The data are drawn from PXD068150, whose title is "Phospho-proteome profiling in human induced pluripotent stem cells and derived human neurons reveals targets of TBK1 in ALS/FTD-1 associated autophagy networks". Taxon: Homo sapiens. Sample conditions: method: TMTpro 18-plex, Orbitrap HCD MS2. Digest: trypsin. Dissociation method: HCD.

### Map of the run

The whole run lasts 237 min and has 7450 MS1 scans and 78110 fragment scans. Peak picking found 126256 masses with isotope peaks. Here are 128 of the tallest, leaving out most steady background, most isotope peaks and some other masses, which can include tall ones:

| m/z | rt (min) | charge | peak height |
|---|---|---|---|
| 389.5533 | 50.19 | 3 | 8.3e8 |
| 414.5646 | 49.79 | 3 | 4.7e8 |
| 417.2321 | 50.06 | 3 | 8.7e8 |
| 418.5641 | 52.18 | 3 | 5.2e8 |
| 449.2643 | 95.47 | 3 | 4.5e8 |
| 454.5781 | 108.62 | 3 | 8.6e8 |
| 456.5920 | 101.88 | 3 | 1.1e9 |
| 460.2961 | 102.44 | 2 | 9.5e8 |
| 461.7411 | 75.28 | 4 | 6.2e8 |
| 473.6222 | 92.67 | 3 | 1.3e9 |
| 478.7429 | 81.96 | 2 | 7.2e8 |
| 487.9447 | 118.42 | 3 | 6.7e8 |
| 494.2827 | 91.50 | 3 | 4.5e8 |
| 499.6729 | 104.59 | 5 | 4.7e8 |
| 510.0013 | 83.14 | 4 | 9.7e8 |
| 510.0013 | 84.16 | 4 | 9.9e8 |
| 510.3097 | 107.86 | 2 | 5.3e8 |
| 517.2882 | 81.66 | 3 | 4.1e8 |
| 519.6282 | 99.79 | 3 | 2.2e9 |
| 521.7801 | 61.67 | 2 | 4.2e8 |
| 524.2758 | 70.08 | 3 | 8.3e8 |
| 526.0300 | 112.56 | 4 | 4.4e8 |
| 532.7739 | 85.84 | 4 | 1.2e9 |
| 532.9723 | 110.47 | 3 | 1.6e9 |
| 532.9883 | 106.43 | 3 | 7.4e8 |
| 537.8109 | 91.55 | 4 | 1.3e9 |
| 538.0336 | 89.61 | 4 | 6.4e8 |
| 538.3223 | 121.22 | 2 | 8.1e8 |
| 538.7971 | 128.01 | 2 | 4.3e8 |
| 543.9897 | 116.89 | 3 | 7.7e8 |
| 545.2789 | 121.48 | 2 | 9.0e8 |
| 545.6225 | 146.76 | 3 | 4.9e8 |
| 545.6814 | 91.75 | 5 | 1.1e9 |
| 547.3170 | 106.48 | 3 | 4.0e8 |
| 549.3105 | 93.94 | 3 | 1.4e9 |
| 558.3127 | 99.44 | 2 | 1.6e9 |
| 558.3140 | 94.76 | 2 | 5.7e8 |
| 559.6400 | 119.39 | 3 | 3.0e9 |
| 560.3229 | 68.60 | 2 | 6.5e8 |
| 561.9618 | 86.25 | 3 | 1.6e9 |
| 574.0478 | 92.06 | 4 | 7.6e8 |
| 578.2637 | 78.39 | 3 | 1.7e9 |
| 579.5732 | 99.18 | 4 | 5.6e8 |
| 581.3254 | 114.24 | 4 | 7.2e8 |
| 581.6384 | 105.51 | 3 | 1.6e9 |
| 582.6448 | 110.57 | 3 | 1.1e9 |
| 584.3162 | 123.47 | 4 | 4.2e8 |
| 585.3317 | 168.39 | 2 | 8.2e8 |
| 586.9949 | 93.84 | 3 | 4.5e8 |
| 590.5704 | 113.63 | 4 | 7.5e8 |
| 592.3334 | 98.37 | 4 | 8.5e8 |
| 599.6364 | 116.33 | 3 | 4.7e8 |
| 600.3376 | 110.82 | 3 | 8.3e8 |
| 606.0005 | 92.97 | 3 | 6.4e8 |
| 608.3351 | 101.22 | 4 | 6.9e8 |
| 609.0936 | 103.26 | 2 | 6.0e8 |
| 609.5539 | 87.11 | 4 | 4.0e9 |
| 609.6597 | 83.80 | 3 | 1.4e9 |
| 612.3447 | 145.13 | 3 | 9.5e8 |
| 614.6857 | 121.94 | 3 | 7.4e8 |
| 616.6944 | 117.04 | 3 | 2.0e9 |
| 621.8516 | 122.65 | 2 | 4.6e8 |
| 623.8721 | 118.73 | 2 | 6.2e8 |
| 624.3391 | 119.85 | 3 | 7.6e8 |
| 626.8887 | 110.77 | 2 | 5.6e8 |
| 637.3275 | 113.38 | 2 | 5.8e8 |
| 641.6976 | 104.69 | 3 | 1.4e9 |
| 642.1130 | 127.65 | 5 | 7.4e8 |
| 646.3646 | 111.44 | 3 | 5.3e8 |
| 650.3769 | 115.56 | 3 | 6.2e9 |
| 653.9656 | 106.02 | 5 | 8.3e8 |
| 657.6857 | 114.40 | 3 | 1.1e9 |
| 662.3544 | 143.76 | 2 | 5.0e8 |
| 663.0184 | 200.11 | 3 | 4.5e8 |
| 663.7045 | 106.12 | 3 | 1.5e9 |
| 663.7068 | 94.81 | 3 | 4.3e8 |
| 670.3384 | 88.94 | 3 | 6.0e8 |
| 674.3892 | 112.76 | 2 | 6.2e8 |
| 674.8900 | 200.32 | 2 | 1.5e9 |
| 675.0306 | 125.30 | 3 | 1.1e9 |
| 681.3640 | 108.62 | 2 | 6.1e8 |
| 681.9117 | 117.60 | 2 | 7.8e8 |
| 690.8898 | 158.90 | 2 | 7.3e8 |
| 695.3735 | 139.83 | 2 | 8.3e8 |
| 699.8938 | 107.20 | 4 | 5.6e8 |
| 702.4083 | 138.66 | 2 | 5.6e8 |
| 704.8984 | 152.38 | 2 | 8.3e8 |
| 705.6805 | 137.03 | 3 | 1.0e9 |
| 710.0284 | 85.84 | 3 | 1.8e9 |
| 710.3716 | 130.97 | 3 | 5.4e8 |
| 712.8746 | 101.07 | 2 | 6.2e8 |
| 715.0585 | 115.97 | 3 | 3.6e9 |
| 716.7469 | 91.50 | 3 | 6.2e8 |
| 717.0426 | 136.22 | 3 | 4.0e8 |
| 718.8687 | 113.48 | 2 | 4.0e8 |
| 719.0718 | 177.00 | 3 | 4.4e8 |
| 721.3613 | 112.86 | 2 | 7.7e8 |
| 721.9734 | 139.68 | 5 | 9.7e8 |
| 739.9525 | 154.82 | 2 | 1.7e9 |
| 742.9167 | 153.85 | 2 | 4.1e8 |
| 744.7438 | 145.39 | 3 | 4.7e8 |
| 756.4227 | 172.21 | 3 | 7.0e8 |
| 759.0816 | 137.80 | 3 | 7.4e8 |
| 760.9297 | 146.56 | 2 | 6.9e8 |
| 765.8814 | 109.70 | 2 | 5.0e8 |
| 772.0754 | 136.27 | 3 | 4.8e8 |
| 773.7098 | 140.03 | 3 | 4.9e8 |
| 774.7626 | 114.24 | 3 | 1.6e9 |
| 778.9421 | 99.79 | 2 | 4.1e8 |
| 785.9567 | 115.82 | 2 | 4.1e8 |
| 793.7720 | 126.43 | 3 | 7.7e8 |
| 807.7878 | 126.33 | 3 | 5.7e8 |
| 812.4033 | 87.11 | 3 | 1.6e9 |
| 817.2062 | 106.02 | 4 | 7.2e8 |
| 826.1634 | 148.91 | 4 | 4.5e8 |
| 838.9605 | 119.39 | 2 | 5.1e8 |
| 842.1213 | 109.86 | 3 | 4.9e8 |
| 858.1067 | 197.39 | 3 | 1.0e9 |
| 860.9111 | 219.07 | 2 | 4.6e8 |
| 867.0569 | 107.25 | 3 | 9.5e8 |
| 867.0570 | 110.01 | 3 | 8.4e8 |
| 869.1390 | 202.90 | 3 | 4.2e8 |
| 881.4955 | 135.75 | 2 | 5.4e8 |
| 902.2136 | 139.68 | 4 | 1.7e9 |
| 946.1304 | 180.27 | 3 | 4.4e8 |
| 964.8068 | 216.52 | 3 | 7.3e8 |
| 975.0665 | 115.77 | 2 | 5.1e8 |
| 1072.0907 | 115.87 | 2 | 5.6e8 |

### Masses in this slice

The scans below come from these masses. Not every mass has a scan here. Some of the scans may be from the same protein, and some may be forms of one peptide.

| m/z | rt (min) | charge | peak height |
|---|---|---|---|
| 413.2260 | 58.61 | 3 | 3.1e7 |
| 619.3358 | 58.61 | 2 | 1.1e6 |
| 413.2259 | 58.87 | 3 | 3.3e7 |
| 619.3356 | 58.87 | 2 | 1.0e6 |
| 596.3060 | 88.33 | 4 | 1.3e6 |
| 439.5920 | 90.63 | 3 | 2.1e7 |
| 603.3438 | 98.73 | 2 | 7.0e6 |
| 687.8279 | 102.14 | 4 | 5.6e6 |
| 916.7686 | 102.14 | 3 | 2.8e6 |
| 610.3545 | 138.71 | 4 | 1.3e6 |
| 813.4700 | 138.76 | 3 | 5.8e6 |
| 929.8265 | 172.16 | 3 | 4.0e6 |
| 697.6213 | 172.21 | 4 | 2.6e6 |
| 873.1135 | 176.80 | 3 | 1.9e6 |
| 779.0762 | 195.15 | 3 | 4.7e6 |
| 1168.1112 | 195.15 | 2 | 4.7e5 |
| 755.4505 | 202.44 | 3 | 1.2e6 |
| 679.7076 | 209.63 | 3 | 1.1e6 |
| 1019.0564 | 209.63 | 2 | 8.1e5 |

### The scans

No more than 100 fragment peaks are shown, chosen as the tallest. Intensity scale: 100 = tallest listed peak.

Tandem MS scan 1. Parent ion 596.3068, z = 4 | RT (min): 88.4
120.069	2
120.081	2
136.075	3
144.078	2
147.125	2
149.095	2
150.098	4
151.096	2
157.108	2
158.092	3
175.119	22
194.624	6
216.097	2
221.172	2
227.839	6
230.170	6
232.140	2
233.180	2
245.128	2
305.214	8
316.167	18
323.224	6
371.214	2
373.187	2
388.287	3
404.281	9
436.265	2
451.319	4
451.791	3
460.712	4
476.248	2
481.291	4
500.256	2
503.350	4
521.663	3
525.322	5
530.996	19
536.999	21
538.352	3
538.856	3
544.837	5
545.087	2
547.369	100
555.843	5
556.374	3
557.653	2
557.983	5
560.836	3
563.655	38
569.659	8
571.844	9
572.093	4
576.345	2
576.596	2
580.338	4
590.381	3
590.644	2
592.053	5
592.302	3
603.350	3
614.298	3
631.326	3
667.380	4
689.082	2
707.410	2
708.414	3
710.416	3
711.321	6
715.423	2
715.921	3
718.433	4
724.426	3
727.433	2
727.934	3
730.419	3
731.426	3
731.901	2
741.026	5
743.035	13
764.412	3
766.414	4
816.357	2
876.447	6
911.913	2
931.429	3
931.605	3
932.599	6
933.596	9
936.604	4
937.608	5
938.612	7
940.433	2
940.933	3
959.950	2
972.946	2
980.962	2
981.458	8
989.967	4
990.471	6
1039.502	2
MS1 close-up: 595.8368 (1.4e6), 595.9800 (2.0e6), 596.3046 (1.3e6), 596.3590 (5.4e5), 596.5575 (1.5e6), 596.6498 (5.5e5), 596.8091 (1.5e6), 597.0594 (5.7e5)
Candidate: [TMTpro]-VVSSQRPFQESSDNEGRR
Estimated confidence: 99%
Fragment ions:
* 175.119 = y1
* 316.167 = y5^2
* 404.281 = b1
* 981.458 = y17-NH3^2
* 305.214 = cleaved tag
* 876.447 = b13^2
* 711.321 = y12^2
* 990.471 = y17^2 13C
* 194.624 = y3^2
* 592.053 = parent-NH3^4
* 766.414 = b11-H2O^2
* 481.291 = b6^2
* 503.350 = b2
* 460.712 = y8^2
* 989.967 = y17^2
* 667.380 = b9^2
* 614.298 = y5-NH3
* 592.302 = parent-NH3^4 13C
* 590.381 = b3
* 158.092 = y1-NH3
* 603.350 = b8^2
* 940.933 = y16^2 13C
* 631.326 = y5
* 931.429 = y16-H2O^2
* 157.108 = y1-H2O
* 120.081 = imm. F
* 980.962 = y17-H2O^2
* 731.901 = b10^2
* 371.214 = y3-NH3
* 940.433 = y16^2
* 816.357 = y7-NH3
* 500.256 = y4-NH3
* 373.187 = internal-PFQ

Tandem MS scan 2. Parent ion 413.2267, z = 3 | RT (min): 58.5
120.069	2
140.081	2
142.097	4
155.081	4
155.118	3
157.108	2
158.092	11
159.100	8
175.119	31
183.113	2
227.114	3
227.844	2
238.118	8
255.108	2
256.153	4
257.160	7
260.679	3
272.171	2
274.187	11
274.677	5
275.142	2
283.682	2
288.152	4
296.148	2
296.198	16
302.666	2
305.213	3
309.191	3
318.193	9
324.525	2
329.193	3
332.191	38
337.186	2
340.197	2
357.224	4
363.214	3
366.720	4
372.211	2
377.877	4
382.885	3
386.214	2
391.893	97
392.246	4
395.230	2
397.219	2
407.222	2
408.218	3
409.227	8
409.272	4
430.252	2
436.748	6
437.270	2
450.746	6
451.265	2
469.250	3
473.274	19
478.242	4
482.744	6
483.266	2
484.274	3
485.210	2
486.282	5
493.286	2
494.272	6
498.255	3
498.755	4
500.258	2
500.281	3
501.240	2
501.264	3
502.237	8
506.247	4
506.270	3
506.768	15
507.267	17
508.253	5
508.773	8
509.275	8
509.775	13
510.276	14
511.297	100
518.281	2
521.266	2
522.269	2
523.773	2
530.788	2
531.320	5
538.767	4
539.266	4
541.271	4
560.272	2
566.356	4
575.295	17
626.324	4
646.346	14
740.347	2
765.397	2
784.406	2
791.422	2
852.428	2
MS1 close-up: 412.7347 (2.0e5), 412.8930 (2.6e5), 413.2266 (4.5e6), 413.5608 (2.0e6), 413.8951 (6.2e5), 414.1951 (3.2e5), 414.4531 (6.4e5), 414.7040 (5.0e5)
Candidate: [TMTpro]-SRDPGM[Oxidation]VR
Estimated confidence: 99%
Fragment ions:
* 511.297 = y5-CH4SO
* 391.893 = parent-CH4SO^3
* 332.191 = b3^2
* 175.119 = y1
* 575.295 = y5
* 646.346 = b3-NH3
* 274.187 = y2
* 158.092 = y1-NH3
* 409.227 = b5^2
* 257.160 = y2-NH3
* 482.744 = b6^2
* 274.677 = b2^2
* 531.320 = b2-NH3
* 392.246 = b1
* 478.242 = y4
* 357.224 = y3-CH4SO
* 256.153 = y5-CH4SO^2
* 288.152 = y5^2
* 626.324 = y6-CH4SO
* 305.213 = cleaved tag
* 407.222 = parent-H2O^3
* 157.108 = y1-H2O

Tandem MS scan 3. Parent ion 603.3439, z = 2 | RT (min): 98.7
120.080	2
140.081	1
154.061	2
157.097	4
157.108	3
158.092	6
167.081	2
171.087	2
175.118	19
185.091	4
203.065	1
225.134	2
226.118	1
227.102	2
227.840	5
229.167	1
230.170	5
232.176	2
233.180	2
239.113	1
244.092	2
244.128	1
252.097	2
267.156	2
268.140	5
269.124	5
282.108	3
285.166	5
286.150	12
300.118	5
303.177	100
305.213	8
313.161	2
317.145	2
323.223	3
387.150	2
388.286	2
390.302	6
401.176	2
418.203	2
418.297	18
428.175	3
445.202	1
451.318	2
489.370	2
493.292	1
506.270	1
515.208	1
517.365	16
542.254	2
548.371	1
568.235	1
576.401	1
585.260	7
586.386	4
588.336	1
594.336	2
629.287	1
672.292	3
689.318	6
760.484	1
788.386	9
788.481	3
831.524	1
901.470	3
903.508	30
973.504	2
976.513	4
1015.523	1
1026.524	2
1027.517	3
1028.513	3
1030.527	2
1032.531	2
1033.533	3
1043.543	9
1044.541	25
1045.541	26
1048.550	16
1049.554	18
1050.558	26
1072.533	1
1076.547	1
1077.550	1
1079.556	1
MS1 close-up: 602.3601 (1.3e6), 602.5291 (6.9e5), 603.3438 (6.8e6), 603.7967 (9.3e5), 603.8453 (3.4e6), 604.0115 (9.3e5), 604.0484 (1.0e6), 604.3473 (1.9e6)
Candidate: [TMTpro]-LVSPSDQR
Estimated confidence: 95%
Fragment ions:
* 303.177 = y2
* 903.508 = b6
* 175.118 = y1
* 418.297 = b1
* 517.365 = b2
* 286.150 = y2-NH3
* 788.386 = y7
* 305.213 = cleaved tag
* 585.260 = y5-NH3
* 689.318 = y6
* 390.302 = a1
* 158.092 = y1-NH3
* 285.166 = y2-H2O
* 300.118 = internal-PSD
* 586.386 = b3-H2O
* 157.097 = internal-SP-CO
* 185.091 = internal-SP
* 788.481 = b5
* 672.292 = y6-NH3
* 428.175 = internal-PSDQ
* 157.108 = y1-H2O
* 282.108 = internal-PSD-H2O
* 401.176 = y3-NH3
* 167.081 = internal-SP-H2O
* 244.092 = internal-DQ
* 387.150 = internal-SPSD
* 489.370 = a2
* 418.203 = y3
* 594.336 = parent-H2O^2
* 576.401 = a3
* 760.484 = a5
* 203.065 = internal-SD

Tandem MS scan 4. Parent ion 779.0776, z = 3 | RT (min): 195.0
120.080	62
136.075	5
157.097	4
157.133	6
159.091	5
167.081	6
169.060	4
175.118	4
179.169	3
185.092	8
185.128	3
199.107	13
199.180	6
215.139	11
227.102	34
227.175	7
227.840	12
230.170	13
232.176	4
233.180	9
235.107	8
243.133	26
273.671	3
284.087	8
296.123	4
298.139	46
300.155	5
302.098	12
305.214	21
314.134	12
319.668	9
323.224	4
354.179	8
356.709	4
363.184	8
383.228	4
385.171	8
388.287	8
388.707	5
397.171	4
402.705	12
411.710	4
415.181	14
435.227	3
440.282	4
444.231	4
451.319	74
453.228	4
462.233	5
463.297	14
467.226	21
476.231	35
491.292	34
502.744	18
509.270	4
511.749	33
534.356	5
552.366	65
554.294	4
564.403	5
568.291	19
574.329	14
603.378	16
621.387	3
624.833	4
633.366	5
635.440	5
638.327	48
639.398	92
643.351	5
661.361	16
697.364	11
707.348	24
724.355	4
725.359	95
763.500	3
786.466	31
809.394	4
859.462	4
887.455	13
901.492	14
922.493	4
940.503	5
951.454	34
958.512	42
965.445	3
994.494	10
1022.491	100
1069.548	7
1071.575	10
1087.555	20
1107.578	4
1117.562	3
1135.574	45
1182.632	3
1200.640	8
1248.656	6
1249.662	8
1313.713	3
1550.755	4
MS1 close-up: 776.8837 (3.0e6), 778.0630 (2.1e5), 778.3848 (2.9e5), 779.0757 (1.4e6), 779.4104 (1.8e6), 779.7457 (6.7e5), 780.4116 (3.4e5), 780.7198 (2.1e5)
Candidate: [TMTpro]-WM[Oxidation]SPEAILEGDFSTK[TMTpro]
Estimated confidence: 99%
Fragment ions:
* 1022.491 = b6
* 725.359 = b3
* 639.398 = y3
* 451.319 = y1
* 552.366 = y2
* 120.080 = imm. F
* 638.327 = b2
* 298.139 = internal-PEA
* 1135.574 = b7
* 958.512 = y6
* 951.454 = b5
* 491.292 = b1
* 227.102 = internal-PE
* 786.466 = y4
* 243.133 = internal-LE
* 707.348 = b3-H2O
* 305.214 = cleaved tag
* 1087.555 = y7
* 661.361 = b3-CH4SO
* 463.297 = a1
* 574.329 = b2-CH4SO
* 901.492 = y5
* 415.181 = internal-LEGD
* 887.455 = b5-CH4SO
* 199.107 = internal-PE-CO
* 314.134 = internal-SPE
* 302.098 = internal-EGD
* 215.139 = internal-LE-CO
* 697.364 = a3
* 994.494 = a6
* 1071.575 = b7-CH4SO
* 235.107 = internal-FS
* 185.092 = internal-SP
* 1249.662 = b8 13C
* 385.171 = internal-SPEA
* 1200.640 = y8
* 284.087 = internal-EGD-H2O
* 227.175 = internal-IL
* 1069.548 = y7-H2O
* 1248.656 = b8
* 199.180 = internal-IL-CO
* 167.081 = internal-SP-H2O
* 157.133 = internal-AI-CO
* 534.356 = y2-H2O
* 159.091 = imm. W
* 300.155 = internal-LEG
* 940.503 = y6-H2O
* 296.123 = internal-SPE-H2O
* 157.097 = internal-SP-CO
* 1107.578 = a7
* 1313.713 = y9
* 185.128 = internal-AI
* 1182.632 = y8-H2O
* 1117.562 = b7-H2O
* 621.387 = y3-H2O

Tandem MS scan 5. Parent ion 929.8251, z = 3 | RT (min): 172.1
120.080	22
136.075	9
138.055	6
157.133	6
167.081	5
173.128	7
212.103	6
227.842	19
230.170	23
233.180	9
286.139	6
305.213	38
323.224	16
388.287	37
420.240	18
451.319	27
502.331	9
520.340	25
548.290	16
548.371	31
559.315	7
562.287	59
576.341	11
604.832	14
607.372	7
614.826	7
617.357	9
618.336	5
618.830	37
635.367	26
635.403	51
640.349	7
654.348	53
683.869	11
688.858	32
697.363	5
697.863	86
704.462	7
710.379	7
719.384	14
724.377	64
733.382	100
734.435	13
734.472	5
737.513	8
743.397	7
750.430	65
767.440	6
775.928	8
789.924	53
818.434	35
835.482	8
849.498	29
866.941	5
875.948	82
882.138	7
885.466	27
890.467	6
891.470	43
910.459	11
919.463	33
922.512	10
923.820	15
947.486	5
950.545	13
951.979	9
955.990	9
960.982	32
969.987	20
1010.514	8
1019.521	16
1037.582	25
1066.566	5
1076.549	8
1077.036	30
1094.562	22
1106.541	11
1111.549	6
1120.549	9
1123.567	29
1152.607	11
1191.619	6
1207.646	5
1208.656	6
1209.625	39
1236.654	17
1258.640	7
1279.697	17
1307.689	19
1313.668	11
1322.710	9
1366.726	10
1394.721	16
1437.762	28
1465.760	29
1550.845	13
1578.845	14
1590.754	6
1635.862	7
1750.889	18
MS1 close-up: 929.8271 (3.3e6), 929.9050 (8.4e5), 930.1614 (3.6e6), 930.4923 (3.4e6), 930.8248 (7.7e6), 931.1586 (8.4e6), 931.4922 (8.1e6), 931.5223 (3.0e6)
Candidate: [TMTpro]-DRPSFSEIASALGDSTVDSK[TMTpro]P
Estimated confidence: 99%
Fragment ions:
* 733.382 = b11^2
* 697.863 = b10^2
* 875.948 = b14^2
* 750.430 = y4
* 724.377 = b11-H2O^2
* 562.287 = b7^2
* 654.348 = b9^2
* 789.924 = b12^2
* 635.403 = y3
* 1209.625 = y9
* 305.213 = cleaved tag
* 618.830 = b8^2
* 818.434 = b13^2
* 919.463 = b15^2
* 960.982 = b16-H2O^2
* 688.858 = b10-H2O^2
* 548.371 = y2
* 1077.036 = b18^2
* 1465.760 = b11
* 849.498 = y5
* 1123.567 = b7
* 1437.762 = a11
* 635.367 = internal-DSK[TMTpro]
* 1037.582 = y7
* 520.340 = internal-SK[TMTpro]
* 120.080 = imm. F
* 969.987 = b16^2
* 1307.689 = b9
* 1750.889 = b14
* 420.240 = b1
* 1236.654 = b8
* 1279.697 = a9
* 1019.521 = b17^2
* 1394.721 = b10
* 923.820 = parent-H2O^3
* 1578.845 = b12
* 1550.845 = a12
* 950.545 = y6
* 734.435 = internal-VDSK[TMTpro]
* 576.341 = b2
* 1106.541 = b7-NH3
* 910.459 = b15-H2O^2
* 1152.607 = y8
* 1366.726 = a10
* 617.357 = internal-DSK[TMTpro]-H2O
* 1322.710 = y10
* 1120.549 = b19^2
* 502.331 = internal-SK[TMTpro]-H2O
* 1010.514 = b17-H2O^2
* 559.315 = b2-NH3
* 1635.862 = b13
* 743.397 = b4-NH3
* 1208.656 = a8
* 286.139 = internal-LGD
* 890.467 = b5-NH3
* 1111.549 = b19-H2O^2
* 1191.619 = y9-H2O
* 866.941 = b14-H2O^2

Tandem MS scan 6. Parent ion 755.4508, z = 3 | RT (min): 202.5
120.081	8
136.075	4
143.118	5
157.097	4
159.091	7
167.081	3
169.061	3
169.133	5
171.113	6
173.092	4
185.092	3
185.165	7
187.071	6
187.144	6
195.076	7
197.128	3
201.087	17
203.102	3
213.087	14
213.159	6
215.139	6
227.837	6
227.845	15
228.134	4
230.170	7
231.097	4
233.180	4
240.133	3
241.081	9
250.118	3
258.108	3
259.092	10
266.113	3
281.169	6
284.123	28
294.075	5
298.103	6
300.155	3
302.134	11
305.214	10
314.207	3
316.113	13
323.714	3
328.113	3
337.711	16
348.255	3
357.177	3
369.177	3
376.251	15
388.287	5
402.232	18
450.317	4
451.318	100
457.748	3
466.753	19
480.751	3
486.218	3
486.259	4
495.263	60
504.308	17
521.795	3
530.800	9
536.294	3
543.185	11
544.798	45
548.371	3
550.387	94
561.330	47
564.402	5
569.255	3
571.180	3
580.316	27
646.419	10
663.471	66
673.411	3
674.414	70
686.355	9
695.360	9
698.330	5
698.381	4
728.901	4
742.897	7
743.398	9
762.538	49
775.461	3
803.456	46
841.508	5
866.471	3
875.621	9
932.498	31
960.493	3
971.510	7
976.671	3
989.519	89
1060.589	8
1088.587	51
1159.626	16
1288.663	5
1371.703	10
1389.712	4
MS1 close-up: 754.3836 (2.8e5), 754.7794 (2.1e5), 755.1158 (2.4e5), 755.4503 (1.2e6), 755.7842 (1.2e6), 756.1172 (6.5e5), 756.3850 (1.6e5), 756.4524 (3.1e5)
Candidate: [TMTpro]-AQGLEEGVAETLVLVK[TMTpro]
Estimated confidence: 99%
Fragment ions:
* 451.318 = y1
* 550.387 = y2
* 989.519 = b7
* 674.414 = b4
* 663.471 = y3
* 1088.587 = b8
* 762.538 = y4
* 561.330 = b3
* 803.456 = b5
* 932.498 = b6
* 284.123 = internal-AET-H2O
* 201.087 = internal-AE
* 504.308 = b2
* 1159.626 = b9
* 376.251 = b1
* 213.087 = internal-ET-H2O
* 316.113 = internal-EEG
* 302.134 = internal-AET
* 305.214 = cleaved tag
* 259.092 = internal-EE
* 1371.703 = b11-H2O
* 646.419 = a4
* 875.621 = y5
* 241.081 = internal-EE-H2O
* 1060.589 = a8
* 185.165 = internal-LV-CO
* 971.510 = b7-H2O
* 215.139 = internal-TL
* 187.071 = internal-EG
* 298.103 = internal-EEG-H2O
* 171.113 = internal-GL
* 187.144 = internal-TL-CO
* 213.159 = internal-LV
* 1288.663 = b10
* 143.118 = internal-GL-CO
* 231.097 = internal-ET
* 173.092 = internal-AE-CO
* 1389.712 = b11
* 228.134 = internal-GVA
* 157.097 = internal-GV
* 314.207 = internal-TLV
* 357.177 = internal-EGVA
* 775.461 = a5
* 169.061 = internal-EG-H2O
* 976.671 = y6
* 203.102 = internal-ET-CO
* 197.128 = internal-TL-H2O
* 300.155 = internal-GLE
* 348.255 = a1

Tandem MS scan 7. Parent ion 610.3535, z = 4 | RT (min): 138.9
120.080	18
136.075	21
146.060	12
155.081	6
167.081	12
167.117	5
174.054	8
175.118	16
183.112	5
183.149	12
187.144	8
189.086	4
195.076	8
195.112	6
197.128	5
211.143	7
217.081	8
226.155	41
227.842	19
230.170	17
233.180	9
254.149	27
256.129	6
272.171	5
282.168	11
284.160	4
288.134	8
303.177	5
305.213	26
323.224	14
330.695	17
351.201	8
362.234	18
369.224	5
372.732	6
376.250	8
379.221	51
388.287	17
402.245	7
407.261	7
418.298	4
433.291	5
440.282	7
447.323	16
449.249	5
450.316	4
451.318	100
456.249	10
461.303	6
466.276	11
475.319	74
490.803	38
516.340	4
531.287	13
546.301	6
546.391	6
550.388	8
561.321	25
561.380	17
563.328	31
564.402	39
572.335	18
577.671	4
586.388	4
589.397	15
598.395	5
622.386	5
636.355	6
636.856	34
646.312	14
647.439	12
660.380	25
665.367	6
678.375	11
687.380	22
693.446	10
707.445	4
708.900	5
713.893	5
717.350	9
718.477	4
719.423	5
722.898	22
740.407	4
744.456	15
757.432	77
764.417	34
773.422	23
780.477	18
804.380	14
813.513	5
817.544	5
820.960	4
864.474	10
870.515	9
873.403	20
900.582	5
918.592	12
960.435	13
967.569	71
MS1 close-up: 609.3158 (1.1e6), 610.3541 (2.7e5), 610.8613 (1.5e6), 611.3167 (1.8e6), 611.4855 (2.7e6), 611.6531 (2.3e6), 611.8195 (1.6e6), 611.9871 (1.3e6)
Candidate: [TMTpro]-QK[TMTpro]DYETATLSEIK[TMTpro]
Estimated confidence: 99%
Fragment ions:
* 451.318 = y1
* 564.402 = y2
* 490.803 = b3^2
* 764.417 = b8-H2O^2
* 636.856 = b5^2
* 563.328 = b4-H2O^2
* 305.213 = cleaved tag
* 773.422 = b8^2
* 687.380 = b6^2
* 722.898 = b7^2
* 136.075 = imm. Y
* 572.335 = b4^2
* 780.477 = y4
* 678.375 = b6-H2O^2
* 864.474 = b10-H2O^2
* 693.446 = y3
* 546.391 = y2-H2O
* 713.893 = b7-H2O^2
* 433.291 = b2^2
* 820.960 = b9-H2O^2

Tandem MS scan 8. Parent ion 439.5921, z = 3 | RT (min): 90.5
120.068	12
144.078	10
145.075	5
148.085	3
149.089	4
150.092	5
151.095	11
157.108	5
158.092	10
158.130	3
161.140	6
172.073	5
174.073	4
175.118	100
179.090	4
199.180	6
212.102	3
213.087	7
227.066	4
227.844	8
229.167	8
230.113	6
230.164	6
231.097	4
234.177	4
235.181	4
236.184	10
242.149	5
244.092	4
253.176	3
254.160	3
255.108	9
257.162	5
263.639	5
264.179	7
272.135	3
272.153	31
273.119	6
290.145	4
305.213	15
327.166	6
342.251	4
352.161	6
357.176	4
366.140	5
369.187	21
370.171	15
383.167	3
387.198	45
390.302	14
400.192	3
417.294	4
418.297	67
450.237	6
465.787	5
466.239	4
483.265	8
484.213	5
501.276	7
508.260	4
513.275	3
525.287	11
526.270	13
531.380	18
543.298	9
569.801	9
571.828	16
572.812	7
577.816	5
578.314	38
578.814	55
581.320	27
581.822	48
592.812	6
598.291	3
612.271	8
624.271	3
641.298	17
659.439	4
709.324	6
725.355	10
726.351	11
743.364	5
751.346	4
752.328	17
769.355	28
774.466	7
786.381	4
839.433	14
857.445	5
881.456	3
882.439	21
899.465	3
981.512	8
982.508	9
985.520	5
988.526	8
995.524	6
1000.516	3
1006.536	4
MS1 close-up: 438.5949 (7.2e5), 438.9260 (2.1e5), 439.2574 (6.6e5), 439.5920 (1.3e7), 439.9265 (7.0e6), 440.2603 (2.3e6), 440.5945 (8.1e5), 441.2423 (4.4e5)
Candidate: [TMTpro]-LIQDRPDR
Estimated confidence: 99%
Fragment ions:
* 175.118 = y1
* 418.297 = b1
* 387.198 = y3
* 272.153 = y4^2
* 769.355 = y6-NH3
* 882.439 = y7-NH3
* 369.187 = y3-H2O
* 531.380 = b2
* 641.298 = y5-NH3
* 571.828 = b7^2
* 305.213 = cleaved tag
* 370.171 = y3-NH3
* 390.302 = a1
* 526.270 = y4-NH3
* 525.287 = y4-H2O
* 158.092 = y1-NH3
* 543.298 = y4
* 774.466 = b4
* 213.087 = internal-PD
* 273.119 = y2-NH3
* 450.237 = y7^2
* 242.149 = internal-IQ
* 157.108 = y1-H2O
* 465.787 = b5^2
* 263.639 = y4-NH3^2
* 484.213 = internal-DRPD
* 290.145 = y2
* 357.176 = internal-IQD
* 244.092 = internal-QD
* 786.381 = y6
* 659.439 = b3
* 513.275 = internal-IQDR
* 400.192 = internal-QDR
* 899.465 = y7
* 881.456 = y7-H2O
* 254.160 = internal-RP
* 272.135 = y2-H2O

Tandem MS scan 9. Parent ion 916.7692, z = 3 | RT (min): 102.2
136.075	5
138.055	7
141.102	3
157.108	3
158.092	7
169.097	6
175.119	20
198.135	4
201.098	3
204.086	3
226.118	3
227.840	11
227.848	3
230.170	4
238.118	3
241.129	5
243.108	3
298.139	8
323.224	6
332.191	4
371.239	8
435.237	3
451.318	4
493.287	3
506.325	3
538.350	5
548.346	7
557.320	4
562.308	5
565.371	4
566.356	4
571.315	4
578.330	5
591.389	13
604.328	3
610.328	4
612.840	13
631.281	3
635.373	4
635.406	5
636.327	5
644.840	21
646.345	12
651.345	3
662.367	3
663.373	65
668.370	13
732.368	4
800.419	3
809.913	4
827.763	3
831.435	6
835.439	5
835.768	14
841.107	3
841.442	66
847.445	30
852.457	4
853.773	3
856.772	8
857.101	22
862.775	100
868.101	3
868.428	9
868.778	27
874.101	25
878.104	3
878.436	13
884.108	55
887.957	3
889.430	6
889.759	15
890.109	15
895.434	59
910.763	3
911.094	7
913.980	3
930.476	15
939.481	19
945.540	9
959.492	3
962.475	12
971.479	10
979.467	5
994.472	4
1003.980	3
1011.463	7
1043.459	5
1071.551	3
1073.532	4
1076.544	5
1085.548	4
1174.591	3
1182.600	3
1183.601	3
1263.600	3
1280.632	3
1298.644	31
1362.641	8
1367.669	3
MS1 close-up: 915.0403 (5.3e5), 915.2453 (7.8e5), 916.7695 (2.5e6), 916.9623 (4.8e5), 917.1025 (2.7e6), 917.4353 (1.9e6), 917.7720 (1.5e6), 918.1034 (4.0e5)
Compared with scan 2, this peptide measures about 1510.63 Da heavier. Recurring here: scan 2's b3^2 and y1. Shifted by that mass, divided by the ion's charge: scan 2's y5^2 to 1043.459 (y17^2 here).
Candidate: [TMTpro]-SRDPGM[Oxidation]VRS[Phospho]PQNQYPAELM[Oxidation]R
Estimated confidence: 90%
Fragment ions:
* 663.373 = b3
* 895.434 = y7
* 884.108 = parent-H3PO4^3
* 1298.644 = y11-CH4SO
* 644.840 = b9-H3PO4^2
* 175.119 = y1
* 668.370 = y6-CH4SO
* 646.345 = b3-NH3
* 298.139 = internal-PAE
* 1362.641 = y11
* 371.239 = y3-CH4SO
* 911.094 = parent-NH3^3
* 1011.463 = y17-CH4SO^2
* 548.346 = b2
* 158.092 = y1-NH3
* 831.435 = y7-CH4SO
* 136.075 = imm. Y
* 1043.459 = y17^2
* 732.368 = y6
* 332.191 = b3^2
* 571.315 = y5-CH4SO
* 610.328 = b8^2
* 1073.532 = y9-CH4SO
* 994.472 = y17-H3PO4^2
* 635.373 = a3
* 800.419 = b5-NH3
* 435.237 = y3
* 959.492 = y8-CH4SO
* 157.108 = y1-H2O
* 910.763 = parent-H2O^3
* 631.281 = internal-PQNQY

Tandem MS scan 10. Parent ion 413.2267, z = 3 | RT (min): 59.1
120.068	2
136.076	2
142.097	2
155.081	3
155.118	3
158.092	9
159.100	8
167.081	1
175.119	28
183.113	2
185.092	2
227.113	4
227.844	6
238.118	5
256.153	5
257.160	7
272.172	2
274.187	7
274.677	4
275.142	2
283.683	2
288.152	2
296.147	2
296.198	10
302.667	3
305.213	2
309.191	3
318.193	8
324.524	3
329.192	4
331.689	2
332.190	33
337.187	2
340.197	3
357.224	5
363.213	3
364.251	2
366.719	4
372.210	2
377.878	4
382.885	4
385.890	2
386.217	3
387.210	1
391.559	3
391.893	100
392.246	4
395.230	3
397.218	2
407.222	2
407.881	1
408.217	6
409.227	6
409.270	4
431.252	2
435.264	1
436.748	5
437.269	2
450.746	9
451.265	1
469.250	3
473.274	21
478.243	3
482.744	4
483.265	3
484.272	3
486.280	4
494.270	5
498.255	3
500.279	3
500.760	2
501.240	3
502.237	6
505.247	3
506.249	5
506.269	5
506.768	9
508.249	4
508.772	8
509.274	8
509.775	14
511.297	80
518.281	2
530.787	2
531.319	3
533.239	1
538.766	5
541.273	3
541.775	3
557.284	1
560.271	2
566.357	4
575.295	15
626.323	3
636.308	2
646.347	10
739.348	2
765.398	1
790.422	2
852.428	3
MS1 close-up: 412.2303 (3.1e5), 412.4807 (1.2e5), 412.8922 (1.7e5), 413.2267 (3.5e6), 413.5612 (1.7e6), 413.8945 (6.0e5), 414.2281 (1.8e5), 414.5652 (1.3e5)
The same precursor as scan 2. Recurring here: scan 2's b3^2, b5^2, b6^2, y1, y2, y4, y5 and y5^2.
Candidate: [TMTpro]-SRDPGM[Oxidation]VR
Estimated confidence: 99%
Fragment ions:
* 391.893 = parent-CH4SO^3
* 511.297 = y5-CH4SO
* 332.190 = b3^2
* 175.119 = y1
* 575.295 = y5
* 646.347 = b3-NH3
* 158.092 = y1-NH3
* 274.187 = y2
* 257.160 = y2-NH3
* 409.227 = b5^2
* 256.153 = y5-CH4SO^2
* 357.224 = y3-CH4SO
* 274.677 = b2^2
* 392.246 = b1
* 482.744 = b6^2
* 478.243 = y4
* 531.319 = b2-NH3
* 626.323 = y6-CH4SO
* 288.152 = y5^2
* 407.222 = parent-H2O^3
* 364.251 = a1
* 305.213 = cleaved tag

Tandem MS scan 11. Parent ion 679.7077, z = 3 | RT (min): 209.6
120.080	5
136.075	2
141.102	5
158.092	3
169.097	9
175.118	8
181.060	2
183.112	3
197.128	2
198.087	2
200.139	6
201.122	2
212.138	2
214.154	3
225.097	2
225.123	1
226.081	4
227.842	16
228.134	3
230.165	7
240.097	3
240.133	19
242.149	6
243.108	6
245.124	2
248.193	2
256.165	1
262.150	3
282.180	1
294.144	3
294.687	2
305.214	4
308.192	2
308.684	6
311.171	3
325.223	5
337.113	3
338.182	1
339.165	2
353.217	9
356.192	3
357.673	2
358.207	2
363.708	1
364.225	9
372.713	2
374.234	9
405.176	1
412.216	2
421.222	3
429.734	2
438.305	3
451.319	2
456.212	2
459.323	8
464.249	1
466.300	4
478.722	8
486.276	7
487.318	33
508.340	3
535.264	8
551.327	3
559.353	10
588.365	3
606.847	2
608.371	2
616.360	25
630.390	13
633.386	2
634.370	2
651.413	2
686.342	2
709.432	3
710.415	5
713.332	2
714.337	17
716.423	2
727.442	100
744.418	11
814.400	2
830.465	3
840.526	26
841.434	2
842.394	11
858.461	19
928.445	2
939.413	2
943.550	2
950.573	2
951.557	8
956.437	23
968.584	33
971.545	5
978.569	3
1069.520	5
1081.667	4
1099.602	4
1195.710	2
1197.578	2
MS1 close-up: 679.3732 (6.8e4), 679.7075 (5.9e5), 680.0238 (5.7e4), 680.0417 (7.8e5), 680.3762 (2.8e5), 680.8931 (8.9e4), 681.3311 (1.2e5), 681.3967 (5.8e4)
Candidate: [TMTpro]-S[Phospho]LEQNIQLPAALLSR
Estimated confidence: 99%
Fragment ions:
* 727.442 = y7
* 968.584 = y9
* 487.318 = b2-H3PO4
* 840.526 = y8
* 616.360 = b3-H3PO4
* 956.437 = b5
* 240.133 = internal-PAA
* 858.461 = b5-H3PO4
* 714.337 = b3
* 630.390 = y6
* 744.418 = b4-H3PO4
* 842.394 = b4
* 559.353 = y5
* 169.097 = internal-PA
* 364.225 = y7^2
* 353.217 = internal-LPAA
* 175.118 = y1
* 951.557 = y9-NH3
* 243.108 = internal-QN
* 242.149 = internal-IQ
* 200.139 = internal-NI-CO
* 710.415 = y7-NH3
* 971.545 = b6-H3PO4
* 1069.520 = b6
* 141.102 = internal-PA-CO
* 305.214 = cleaved tag
* 1099.602 = b7-H3PO4
* 1081.667 = y10
* 466.300 = internal-PAALL
* 262.150 = y2
* 214.154 = internal-IQ-CO
* 228.134 = internal-NI
* 158.092 = y1-NH3
* 183.112 = internal-LS-H2O
* 356.192 = internal-QNI
* 709.432 = y7-H2O
* 950.573 = y9-H2O
* 245.124 = y2-NH3
* 939.413 = b5-NH3
* 1195.710 = y11
* 201.122 = internal-LS
* 358.207 = y3-NH3
* 686.342 = a3
* 814.400 = a4
* 1197.578 = b7
* 928.445 = a5
* 282.180 = internal-LPA
* 256.165 = internal-AAL

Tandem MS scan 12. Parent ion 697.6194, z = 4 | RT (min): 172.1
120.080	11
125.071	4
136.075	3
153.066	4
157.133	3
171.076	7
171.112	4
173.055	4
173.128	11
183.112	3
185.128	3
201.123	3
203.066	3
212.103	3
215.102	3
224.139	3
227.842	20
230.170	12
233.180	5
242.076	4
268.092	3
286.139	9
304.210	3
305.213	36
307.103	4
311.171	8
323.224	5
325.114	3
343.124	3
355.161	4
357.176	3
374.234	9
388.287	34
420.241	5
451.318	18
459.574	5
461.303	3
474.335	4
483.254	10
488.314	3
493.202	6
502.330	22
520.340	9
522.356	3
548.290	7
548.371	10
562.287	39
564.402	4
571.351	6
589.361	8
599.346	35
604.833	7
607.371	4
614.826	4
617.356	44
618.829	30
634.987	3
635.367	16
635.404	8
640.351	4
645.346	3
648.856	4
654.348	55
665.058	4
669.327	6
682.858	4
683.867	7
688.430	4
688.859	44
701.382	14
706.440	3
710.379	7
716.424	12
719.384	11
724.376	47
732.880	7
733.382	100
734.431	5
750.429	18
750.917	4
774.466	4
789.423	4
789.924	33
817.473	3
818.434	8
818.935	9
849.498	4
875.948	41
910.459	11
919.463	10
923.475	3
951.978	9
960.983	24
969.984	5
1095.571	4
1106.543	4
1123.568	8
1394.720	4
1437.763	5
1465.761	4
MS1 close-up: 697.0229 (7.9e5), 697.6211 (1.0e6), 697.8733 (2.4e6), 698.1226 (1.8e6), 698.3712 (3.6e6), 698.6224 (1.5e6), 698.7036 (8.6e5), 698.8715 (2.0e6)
Same neutral mass as scan 5, in a different charge state and at about the same time. Shared peaks include that scan's b13^2, b14^2, b15^2, b16^2, y2, y3, y4 and y5.
Candidate: [TMTpro]-DRPSFSEIASALGDSTVDSK[TMTpro]P
Estimated confidence: 99%
Fragment ions:
* 733.382 = b11^2
* 654.348 = b9^2
* 724.376 = b11-H2O^2
* 617.356 = internal-DSK[TMTpro]-H2O
* 688.859 = b10-H2O^2
* 875.948 = b14^2
* 562.287 = b7^2
* 305.213 = cleaved tag
* 789.924 = b12^2
* 618.829 = b8^2
* 960.983 = b16-H2O^2
* 502.330 = internal-SK[TMTpro]-H2O
* 750.429 = y4
* 635.367 = internal-DSK[TMTpro]
* 120.080 = imm. F
* 910.459 = b15-H2O^2
* 173.128 = internal-TV-CO
* 548.371 = y2
* 919.463 = b15^2
* 286.139 = internal-LGD
* 818.935 = b13^2 13C
* 520.340 = internal-SK[TMTpro]
* 635.404 = y3
* 818.434 = b13^2
* 1123.568 = b7
* 734.431 = internal-VDSK[TMTpro]
* 969.984 = b16^2
* 1437.763 = a11
* 420.241 = b1
* 1465.761 = b11
* 173.055 = internal-GD
* 171.112 = internal-LG
* 1394.720 = b10
* 1106.543 = b7-NH3
* 1095.571 = a7
* 849.498 = y5
* 203.066 = internal-DS
* 183.112 = internal-TV-H2O
* 185.128 = internal-IA
* 645.346 = b9-H2O^2
* 157.133 = internal-IA-CO
* 201.123 = internal-TV
* 215.102 = internal-VD
* 357.176 = internal-ALGD

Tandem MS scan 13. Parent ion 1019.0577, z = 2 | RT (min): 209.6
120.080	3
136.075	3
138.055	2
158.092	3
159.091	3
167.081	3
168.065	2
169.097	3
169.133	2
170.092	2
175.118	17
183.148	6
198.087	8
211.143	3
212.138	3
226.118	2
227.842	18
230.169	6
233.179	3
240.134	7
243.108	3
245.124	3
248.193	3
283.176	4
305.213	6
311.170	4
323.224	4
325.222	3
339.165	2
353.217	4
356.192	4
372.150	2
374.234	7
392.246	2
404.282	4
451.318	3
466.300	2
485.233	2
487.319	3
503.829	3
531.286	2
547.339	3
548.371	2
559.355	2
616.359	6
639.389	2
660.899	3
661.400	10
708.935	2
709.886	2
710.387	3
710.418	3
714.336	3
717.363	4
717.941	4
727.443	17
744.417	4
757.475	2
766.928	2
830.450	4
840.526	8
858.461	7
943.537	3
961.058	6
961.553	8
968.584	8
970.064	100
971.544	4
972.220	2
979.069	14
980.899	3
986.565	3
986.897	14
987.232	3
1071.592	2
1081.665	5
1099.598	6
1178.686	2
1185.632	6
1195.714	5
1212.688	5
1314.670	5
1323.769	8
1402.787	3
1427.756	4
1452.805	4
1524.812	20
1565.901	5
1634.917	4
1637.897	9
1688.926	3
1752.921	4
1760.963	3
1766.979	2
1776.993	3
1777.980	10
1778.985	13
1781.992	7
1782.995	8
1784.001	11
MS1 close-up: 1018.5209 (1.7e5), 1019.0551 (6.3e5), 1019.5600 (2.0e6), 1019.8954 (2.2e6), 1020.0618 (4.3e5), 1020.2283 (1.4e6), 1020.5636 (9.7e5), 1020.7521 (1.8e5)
The same neutral mass as scan 11, in a different charge state and at about the same time. Recurring here: that scan's b3, y1, y5, y7, y8, y9, y10 and y11.
Candidate: [TMTpro]-S[Phospho]LEQNIQLPAALLSR
Estimated confidence: 99%
Fragment ions:
* 970.064 = parent-H3PO4^2
* 175.118 = y1
* 727.443 = y7
* 968.584 = y9
* 840.526 = y8
* 1323.769 = y12
* 240.134 = internal-PAA
* 858.461 = b5-H3PO4
* 1099.598 = b7-H3PO4
* 305.213 = cleaved tag
* 616.359 = b3-H3PO4
* 1212.688 = b8-H3PO4
* 1195.714 = y11
* 1565.901 = y14
* 1081.665 = y10
* 353.217 = internal-LPAA
* 971.544 = b6-H3PO4
* 744.417 = b4-H3PO4
* 1452.805 = y13
* 356.192 = internal-QNI
* 487.319 = b2-H3PO4
* 710.418 = y7-NH3
* 714.336 = b3
* 158.092 = y1-NH3
* 245.124 = y2-NH3
* 559.355 = y5
* 1178.686 = y11-NH3
* 485.233 = internal-LEQN
* 466.300 = internal-PAALL
* 372.150 = internal-EQN

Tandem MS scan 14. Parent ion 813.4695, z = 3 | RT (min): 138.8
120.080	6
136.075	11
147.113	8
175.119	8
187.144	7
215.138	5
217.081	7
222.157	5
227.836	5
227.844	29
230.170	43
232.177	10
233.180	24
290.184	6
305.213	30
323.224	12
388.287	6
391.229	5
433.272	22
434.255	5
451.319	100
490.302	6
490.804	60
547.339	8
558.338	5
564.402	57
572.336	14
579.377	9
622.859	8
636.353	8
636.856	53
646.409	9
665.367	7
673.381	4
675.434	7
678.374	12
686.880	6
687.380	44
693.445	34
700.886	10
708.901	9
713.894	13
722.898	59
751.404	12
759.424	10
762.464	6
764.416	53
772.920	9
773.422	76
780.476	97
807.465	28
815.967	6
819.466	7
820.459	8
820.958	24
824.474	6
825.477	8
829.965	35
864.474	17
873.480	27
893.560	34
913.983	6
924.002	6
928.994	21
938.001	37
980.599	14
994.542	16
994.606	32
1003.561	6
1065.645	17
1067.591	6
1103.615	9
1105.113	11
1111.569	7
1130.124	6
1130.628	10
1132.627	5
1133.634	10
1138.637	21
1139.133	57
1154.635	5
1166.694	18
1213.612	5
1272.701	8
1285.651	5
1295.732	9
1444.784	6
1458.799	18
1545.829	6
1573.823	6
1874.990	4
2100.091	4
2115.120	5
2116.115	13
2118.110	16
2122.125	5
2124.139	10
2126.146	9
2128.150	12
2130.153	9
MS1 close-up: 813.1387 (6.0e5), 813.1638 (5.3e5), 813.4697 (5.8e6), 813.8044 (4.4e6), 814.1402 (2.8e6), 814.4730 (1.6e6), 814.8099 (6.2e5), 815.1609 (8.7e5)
The same neutral mass as scan 7, in a different charge state and at about the same time. Recurring here: scan 7's b5^2, b6^2, b7^2, b8^2, y1, y2, y3 and y4.
Candidate: [TMTpro]-QK[TMTpro]DYETATLSEIK[TMTpro]
Estimated confidence: 99%
Fragment ions:
* 451.319 = y1
* 780.476 = y4
* 773.422 = b8^2
* 490.804 = b3^2
* 722.898 = b7^2
* 564.402 = y2
* 636.856 = b5^2
* 764.416 = b8-H2O^2
* 687.380 = b6^2
* 938.001 = b11^2
* 829.965 = b9^2
* 693.445 = y3
* 893.560 = y5
* 994.606 = y6
* 305.213 = cleaved tag
* 807.465 = parent-H2O^3
* 873.480 = b10^2
* 820.958 = b9-H2O^2
* 433.272 = b1
* 928.994 = b11-H2O^2
* 1458.799 = y10
* 1166.694 = y8
* 864.474 = b10-H2O^2
* 1065.645 = y7
* 994.542 = b12^2
* 572.336 = b4^2
* 980.599 = b3
* 713.894 = b7-H2O^2
* 678.374 = b6-H2O^2
* 136.075 = imm. Y
* 1295.732 = y9
* 1272.701 = b5
* 187.144 = internal-TL-CO
* 675.434 = y3-H2O
* 217.081 = internal-SE
* 1573.823 = y11
* 1545.829 = b8
* 762.464 = y4-H2O
* 1003.561 = y12^2
* 1444.784 = b7
* 215.138 = internal-TL
* 1874.990 = b11

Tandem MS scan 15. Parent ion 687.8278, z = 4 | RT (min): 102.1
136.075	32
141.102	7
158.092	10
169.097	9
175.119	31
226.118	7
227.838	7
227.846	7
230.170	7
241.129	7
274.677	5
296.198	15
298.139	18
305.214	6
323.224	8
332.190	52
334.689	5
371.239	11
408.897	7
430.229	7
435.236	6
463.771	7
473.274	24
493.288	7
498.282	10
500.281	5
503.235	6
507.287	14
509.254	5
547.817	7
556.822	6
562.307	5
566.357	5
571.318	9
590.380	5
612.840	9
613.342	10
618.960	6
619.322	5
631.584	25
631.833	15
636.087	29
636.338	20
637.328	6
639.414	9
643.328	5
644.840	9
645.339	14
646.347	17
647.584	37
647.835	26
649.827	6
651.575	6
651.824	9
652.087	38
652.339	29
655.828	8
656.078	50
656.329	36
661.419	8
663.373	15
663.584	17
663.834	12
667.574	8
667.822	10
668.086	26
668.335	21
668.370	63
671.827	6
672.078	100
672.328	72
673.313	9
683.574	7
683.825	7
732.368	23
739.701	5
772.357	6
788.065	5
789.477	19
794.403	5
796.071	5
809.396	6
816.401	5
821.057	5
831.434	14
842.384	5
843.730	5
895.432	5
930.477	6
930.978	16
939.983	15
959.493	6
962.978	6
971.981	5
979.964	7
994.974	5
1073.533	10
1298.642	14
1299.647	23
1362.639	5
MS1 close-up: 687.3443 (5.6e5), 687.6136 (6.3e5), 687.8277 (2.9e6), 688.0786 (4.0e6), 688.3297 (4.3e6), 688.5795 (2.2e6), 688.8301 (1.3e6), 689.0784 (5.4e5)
The same neutral mass as scan 9, in a different charge state and at about the same time. Shared peaks include that scan's b3, b3^2, y1, y3, y6, y7 and y11.
Candidate: [TMTpro]-SRDPGM[Oxidation]VRS[Phospho]PQNQYPAELM[Oxidation]R
Estimated confidence: 90%
Fragment ions:
* 668.370 = y6-CH4SO
* 332.190 = b3^2
* 136.075 = imm. Y
* 175.119 = y1
* 732.368 = y6
* 646.347 = b3-NH3
* 663.373 = b3
* 831.434 = y7-CH4SO
* 1298.642 = y11-CH4SO
* 645.339 = b9-H3PO4^2 13C
* 371.239 = y3-CH4SO
* 1073.533 = y9-CH4SO
* 158.092 = y1-NH3
* 571.318 = y5-CH4SO
* 644.840 = b9-H3PO4^2
* 673.313 = y11-NH3^2
* 683.574 = parent-NH3^4
* 683.825 = parent-NH3^4 13C
* 671.827 = parent-CH4SO^4
* 305.214 = cleaved tag
* 959.493 = y8-CH4SO
* 435.236 = y3
* 1362.639 = y11
* 500.281 = y4-CH4SO
* 895.432 = y7
* 274.677 = b2^2

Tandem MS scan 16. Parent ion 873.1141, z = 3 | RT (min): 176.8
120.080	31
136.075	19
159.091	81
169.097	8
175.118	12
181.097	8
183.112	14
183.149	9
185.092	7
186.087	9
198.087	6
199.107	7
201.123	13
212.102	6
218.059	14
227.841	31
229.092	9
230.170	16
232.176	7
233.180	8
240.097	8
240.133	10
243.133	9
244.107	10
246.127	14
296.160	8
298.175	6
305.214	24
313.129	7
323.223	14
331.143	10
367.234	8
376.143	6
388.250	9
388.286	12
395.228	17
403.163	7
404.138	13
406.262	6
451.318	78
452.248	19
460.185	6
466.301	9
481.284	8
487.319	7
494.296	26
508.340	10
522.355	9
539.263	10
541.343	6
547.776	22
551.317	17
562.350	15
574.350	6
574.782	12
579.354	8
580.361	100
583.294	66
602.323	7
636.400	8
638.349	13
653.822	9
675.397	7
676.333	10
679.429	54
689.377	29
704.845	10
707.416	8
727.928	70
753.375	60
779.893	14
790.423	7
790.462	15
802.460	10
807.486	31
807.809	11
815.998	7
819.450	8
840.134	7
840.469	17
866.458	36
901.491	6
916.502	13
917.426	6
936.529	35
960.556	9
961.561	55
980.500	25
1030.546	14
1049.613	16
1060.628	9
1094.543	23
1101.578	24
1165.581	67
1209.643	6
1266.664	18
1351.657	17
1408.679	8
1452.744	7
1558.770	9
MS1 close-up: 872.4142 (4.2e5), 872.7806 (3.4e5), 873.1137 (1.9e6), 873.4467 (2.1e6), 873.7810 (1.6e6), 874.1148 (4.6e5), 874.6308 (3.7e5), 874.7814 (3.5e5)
Candidate: [TMTpro]-M[Oxidation]VSDINNAWGC[Carbamidomethyl]LEQVEK[TMTpro]
Estimated confidence: 99%
Fragment ions:
* 580.361 = y2
* 159.091 = imm. W
* 451.318 = y1
* 1165.581 = b8
* 753.375 = b4
* 679.429 = y3
* 866.458 = b5
* 936.529 = y5
* 807.486 = y4
* 689.377 = b4-CH4SO
* 980.500 = b6
* 1101.578 = b8-CH4SO
* 305.214 = cleaved tag
* 1094.543 = b7
* 452.248 = b1
* 1266.664 = y8
* 1351.657 = b9
* 551.317 = b2
* 1049.613 = y6
* 562.350 = y2-H2O
* 790.462 = y4-NH3
* 1030.546 = b7-CH4SO
* 218.059 = internal-GC[Carbamidomethyl]
* 638.349 = b3
* 916.502 = b6-CH4SO
* 404.138 = internal-WGC[Carbamidomethyl]
* 244.107 = internal-WG
* 802.460 = b5-CH4SO
* 331.143 = internal-GC[Carbamidomethyl]L
* 229.092 = internal-NN
* 186.087 = internal-NA
* 243.133 = internal-LE
* 1408.679 = b10
* 1452.744 = y9
* 403.163 = internal-C[Carbamidomethyl]LE
* 487.319 = b2-CH4SO
* 574.350 = b3-CH4SO
* 1209.643 = y7
* 460.185 = internal-GC[Carbamidomethyl]LE

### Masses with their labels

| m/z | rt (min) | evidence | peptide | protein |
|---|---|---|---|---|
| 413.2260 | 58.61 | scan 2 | [TMTpro]-SRDPGM[Oxidation]VR | MCM7 |
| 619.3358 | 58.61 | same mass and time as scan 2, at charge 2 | [TMTpro]-SRDPGM[Oxidation]VR | MCM7 |
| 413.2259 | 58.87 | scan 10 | [TMTpro]-SRDPGM[Oxidation]VR | MCM7 |
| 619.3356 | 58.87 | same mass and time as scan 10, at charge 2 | [TMTpro]-SRDPGM[Oxidation]VR | MCM7 |
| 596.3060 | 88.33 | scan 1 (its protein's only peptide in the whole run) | [TMTpro]-VVSSQRPFQESSDNEGRR | MARCHF7 (rests on one peptide) |
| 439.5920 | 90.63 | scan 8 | [TMTpro]-LIQDRPDR | MCM7 |
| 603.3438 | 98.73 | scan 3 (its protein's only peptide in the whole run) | [TMTpro]-LVSPSDQR | PTPN14 (rests on one peptide) |
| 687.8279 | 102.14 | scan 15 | [TMTpro]-SRDPGM[Oxidation]VRS[Phospho]PQNQYPAELM[Oxidation]R | MCM7 |
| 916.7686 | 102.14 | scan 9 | [TMTpro]-SRDPGM[Oxidation]VRS[Phospho]PQNQYPAELM[Oxidation]R | MCM7 |
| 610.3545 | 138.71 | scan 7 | [TMTpro]-QK[TMTpro]DYETATLSEIK[TMTpro] | ACTN1 |
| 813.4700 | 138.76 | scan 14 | [TMTpro]-QK[TMTpro]DYETATLSEIK[TMTpro] | ACTN1 |
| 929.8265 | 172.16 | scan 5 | [TMTpro]-DRPSFSEIASALGDSTVDSK[TMTpro]P | PTK7 |
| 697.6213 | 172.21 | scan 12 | [TMTpro]-DRPSFSEIASALGDSTVDSK[TMTpro]P | PTK7 |
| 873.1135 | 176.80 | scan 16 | [TMTpro]-M[Oxidation]VSDINNAWGC[Carbamidomethyl]LEQVEK[TMTpro] | ACTN1 |
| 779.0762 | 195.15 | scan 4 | [TMTpro]-WM[Oxidation]SPEAILEGDFSTK[TMTpro] | PTK7 |
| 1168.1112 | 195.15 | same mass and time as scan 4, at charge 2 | [TMTpro]-WM[Oxidation]SPEAILEGDFSTK[TMTpro] | PTK7 |
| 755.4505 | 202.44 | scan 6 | [TMTpro]-AQGLEEGVAETLVLVK[TMTpro] | PTK7 |
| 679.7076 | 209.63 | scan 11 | [TMTpro]-S[Phospho]LEQNIQLPAALLSR | MCM7 |
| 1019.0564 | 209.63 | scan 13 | [TMTpro]-S[Phospho]LEQNIQLPAALLSR | MCM7 |

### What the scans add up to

- Scans 2, 8, 9, 10, 11, 13 and 15: 4 peptides of DNA replication licensing factor MCM7 (MCM7, P33993). These scans cover residues 113-132, 500-514 and 520-527 of its 719 residues.
- Scans 4, 5, 6 and 12: 3 peptides of Inactive tyrosine-protein kinase 7 (PTK7, Q13308). These scans cover residues 815-830, 972-986 and 1050-1070 of its 1070 residues.
- Scans 7, 14 and 16: 2 peptides of Alpha-actinin-1 (ACTN1, P12814). These scans cover residues 360-376 and 419-431 of its 892 residues.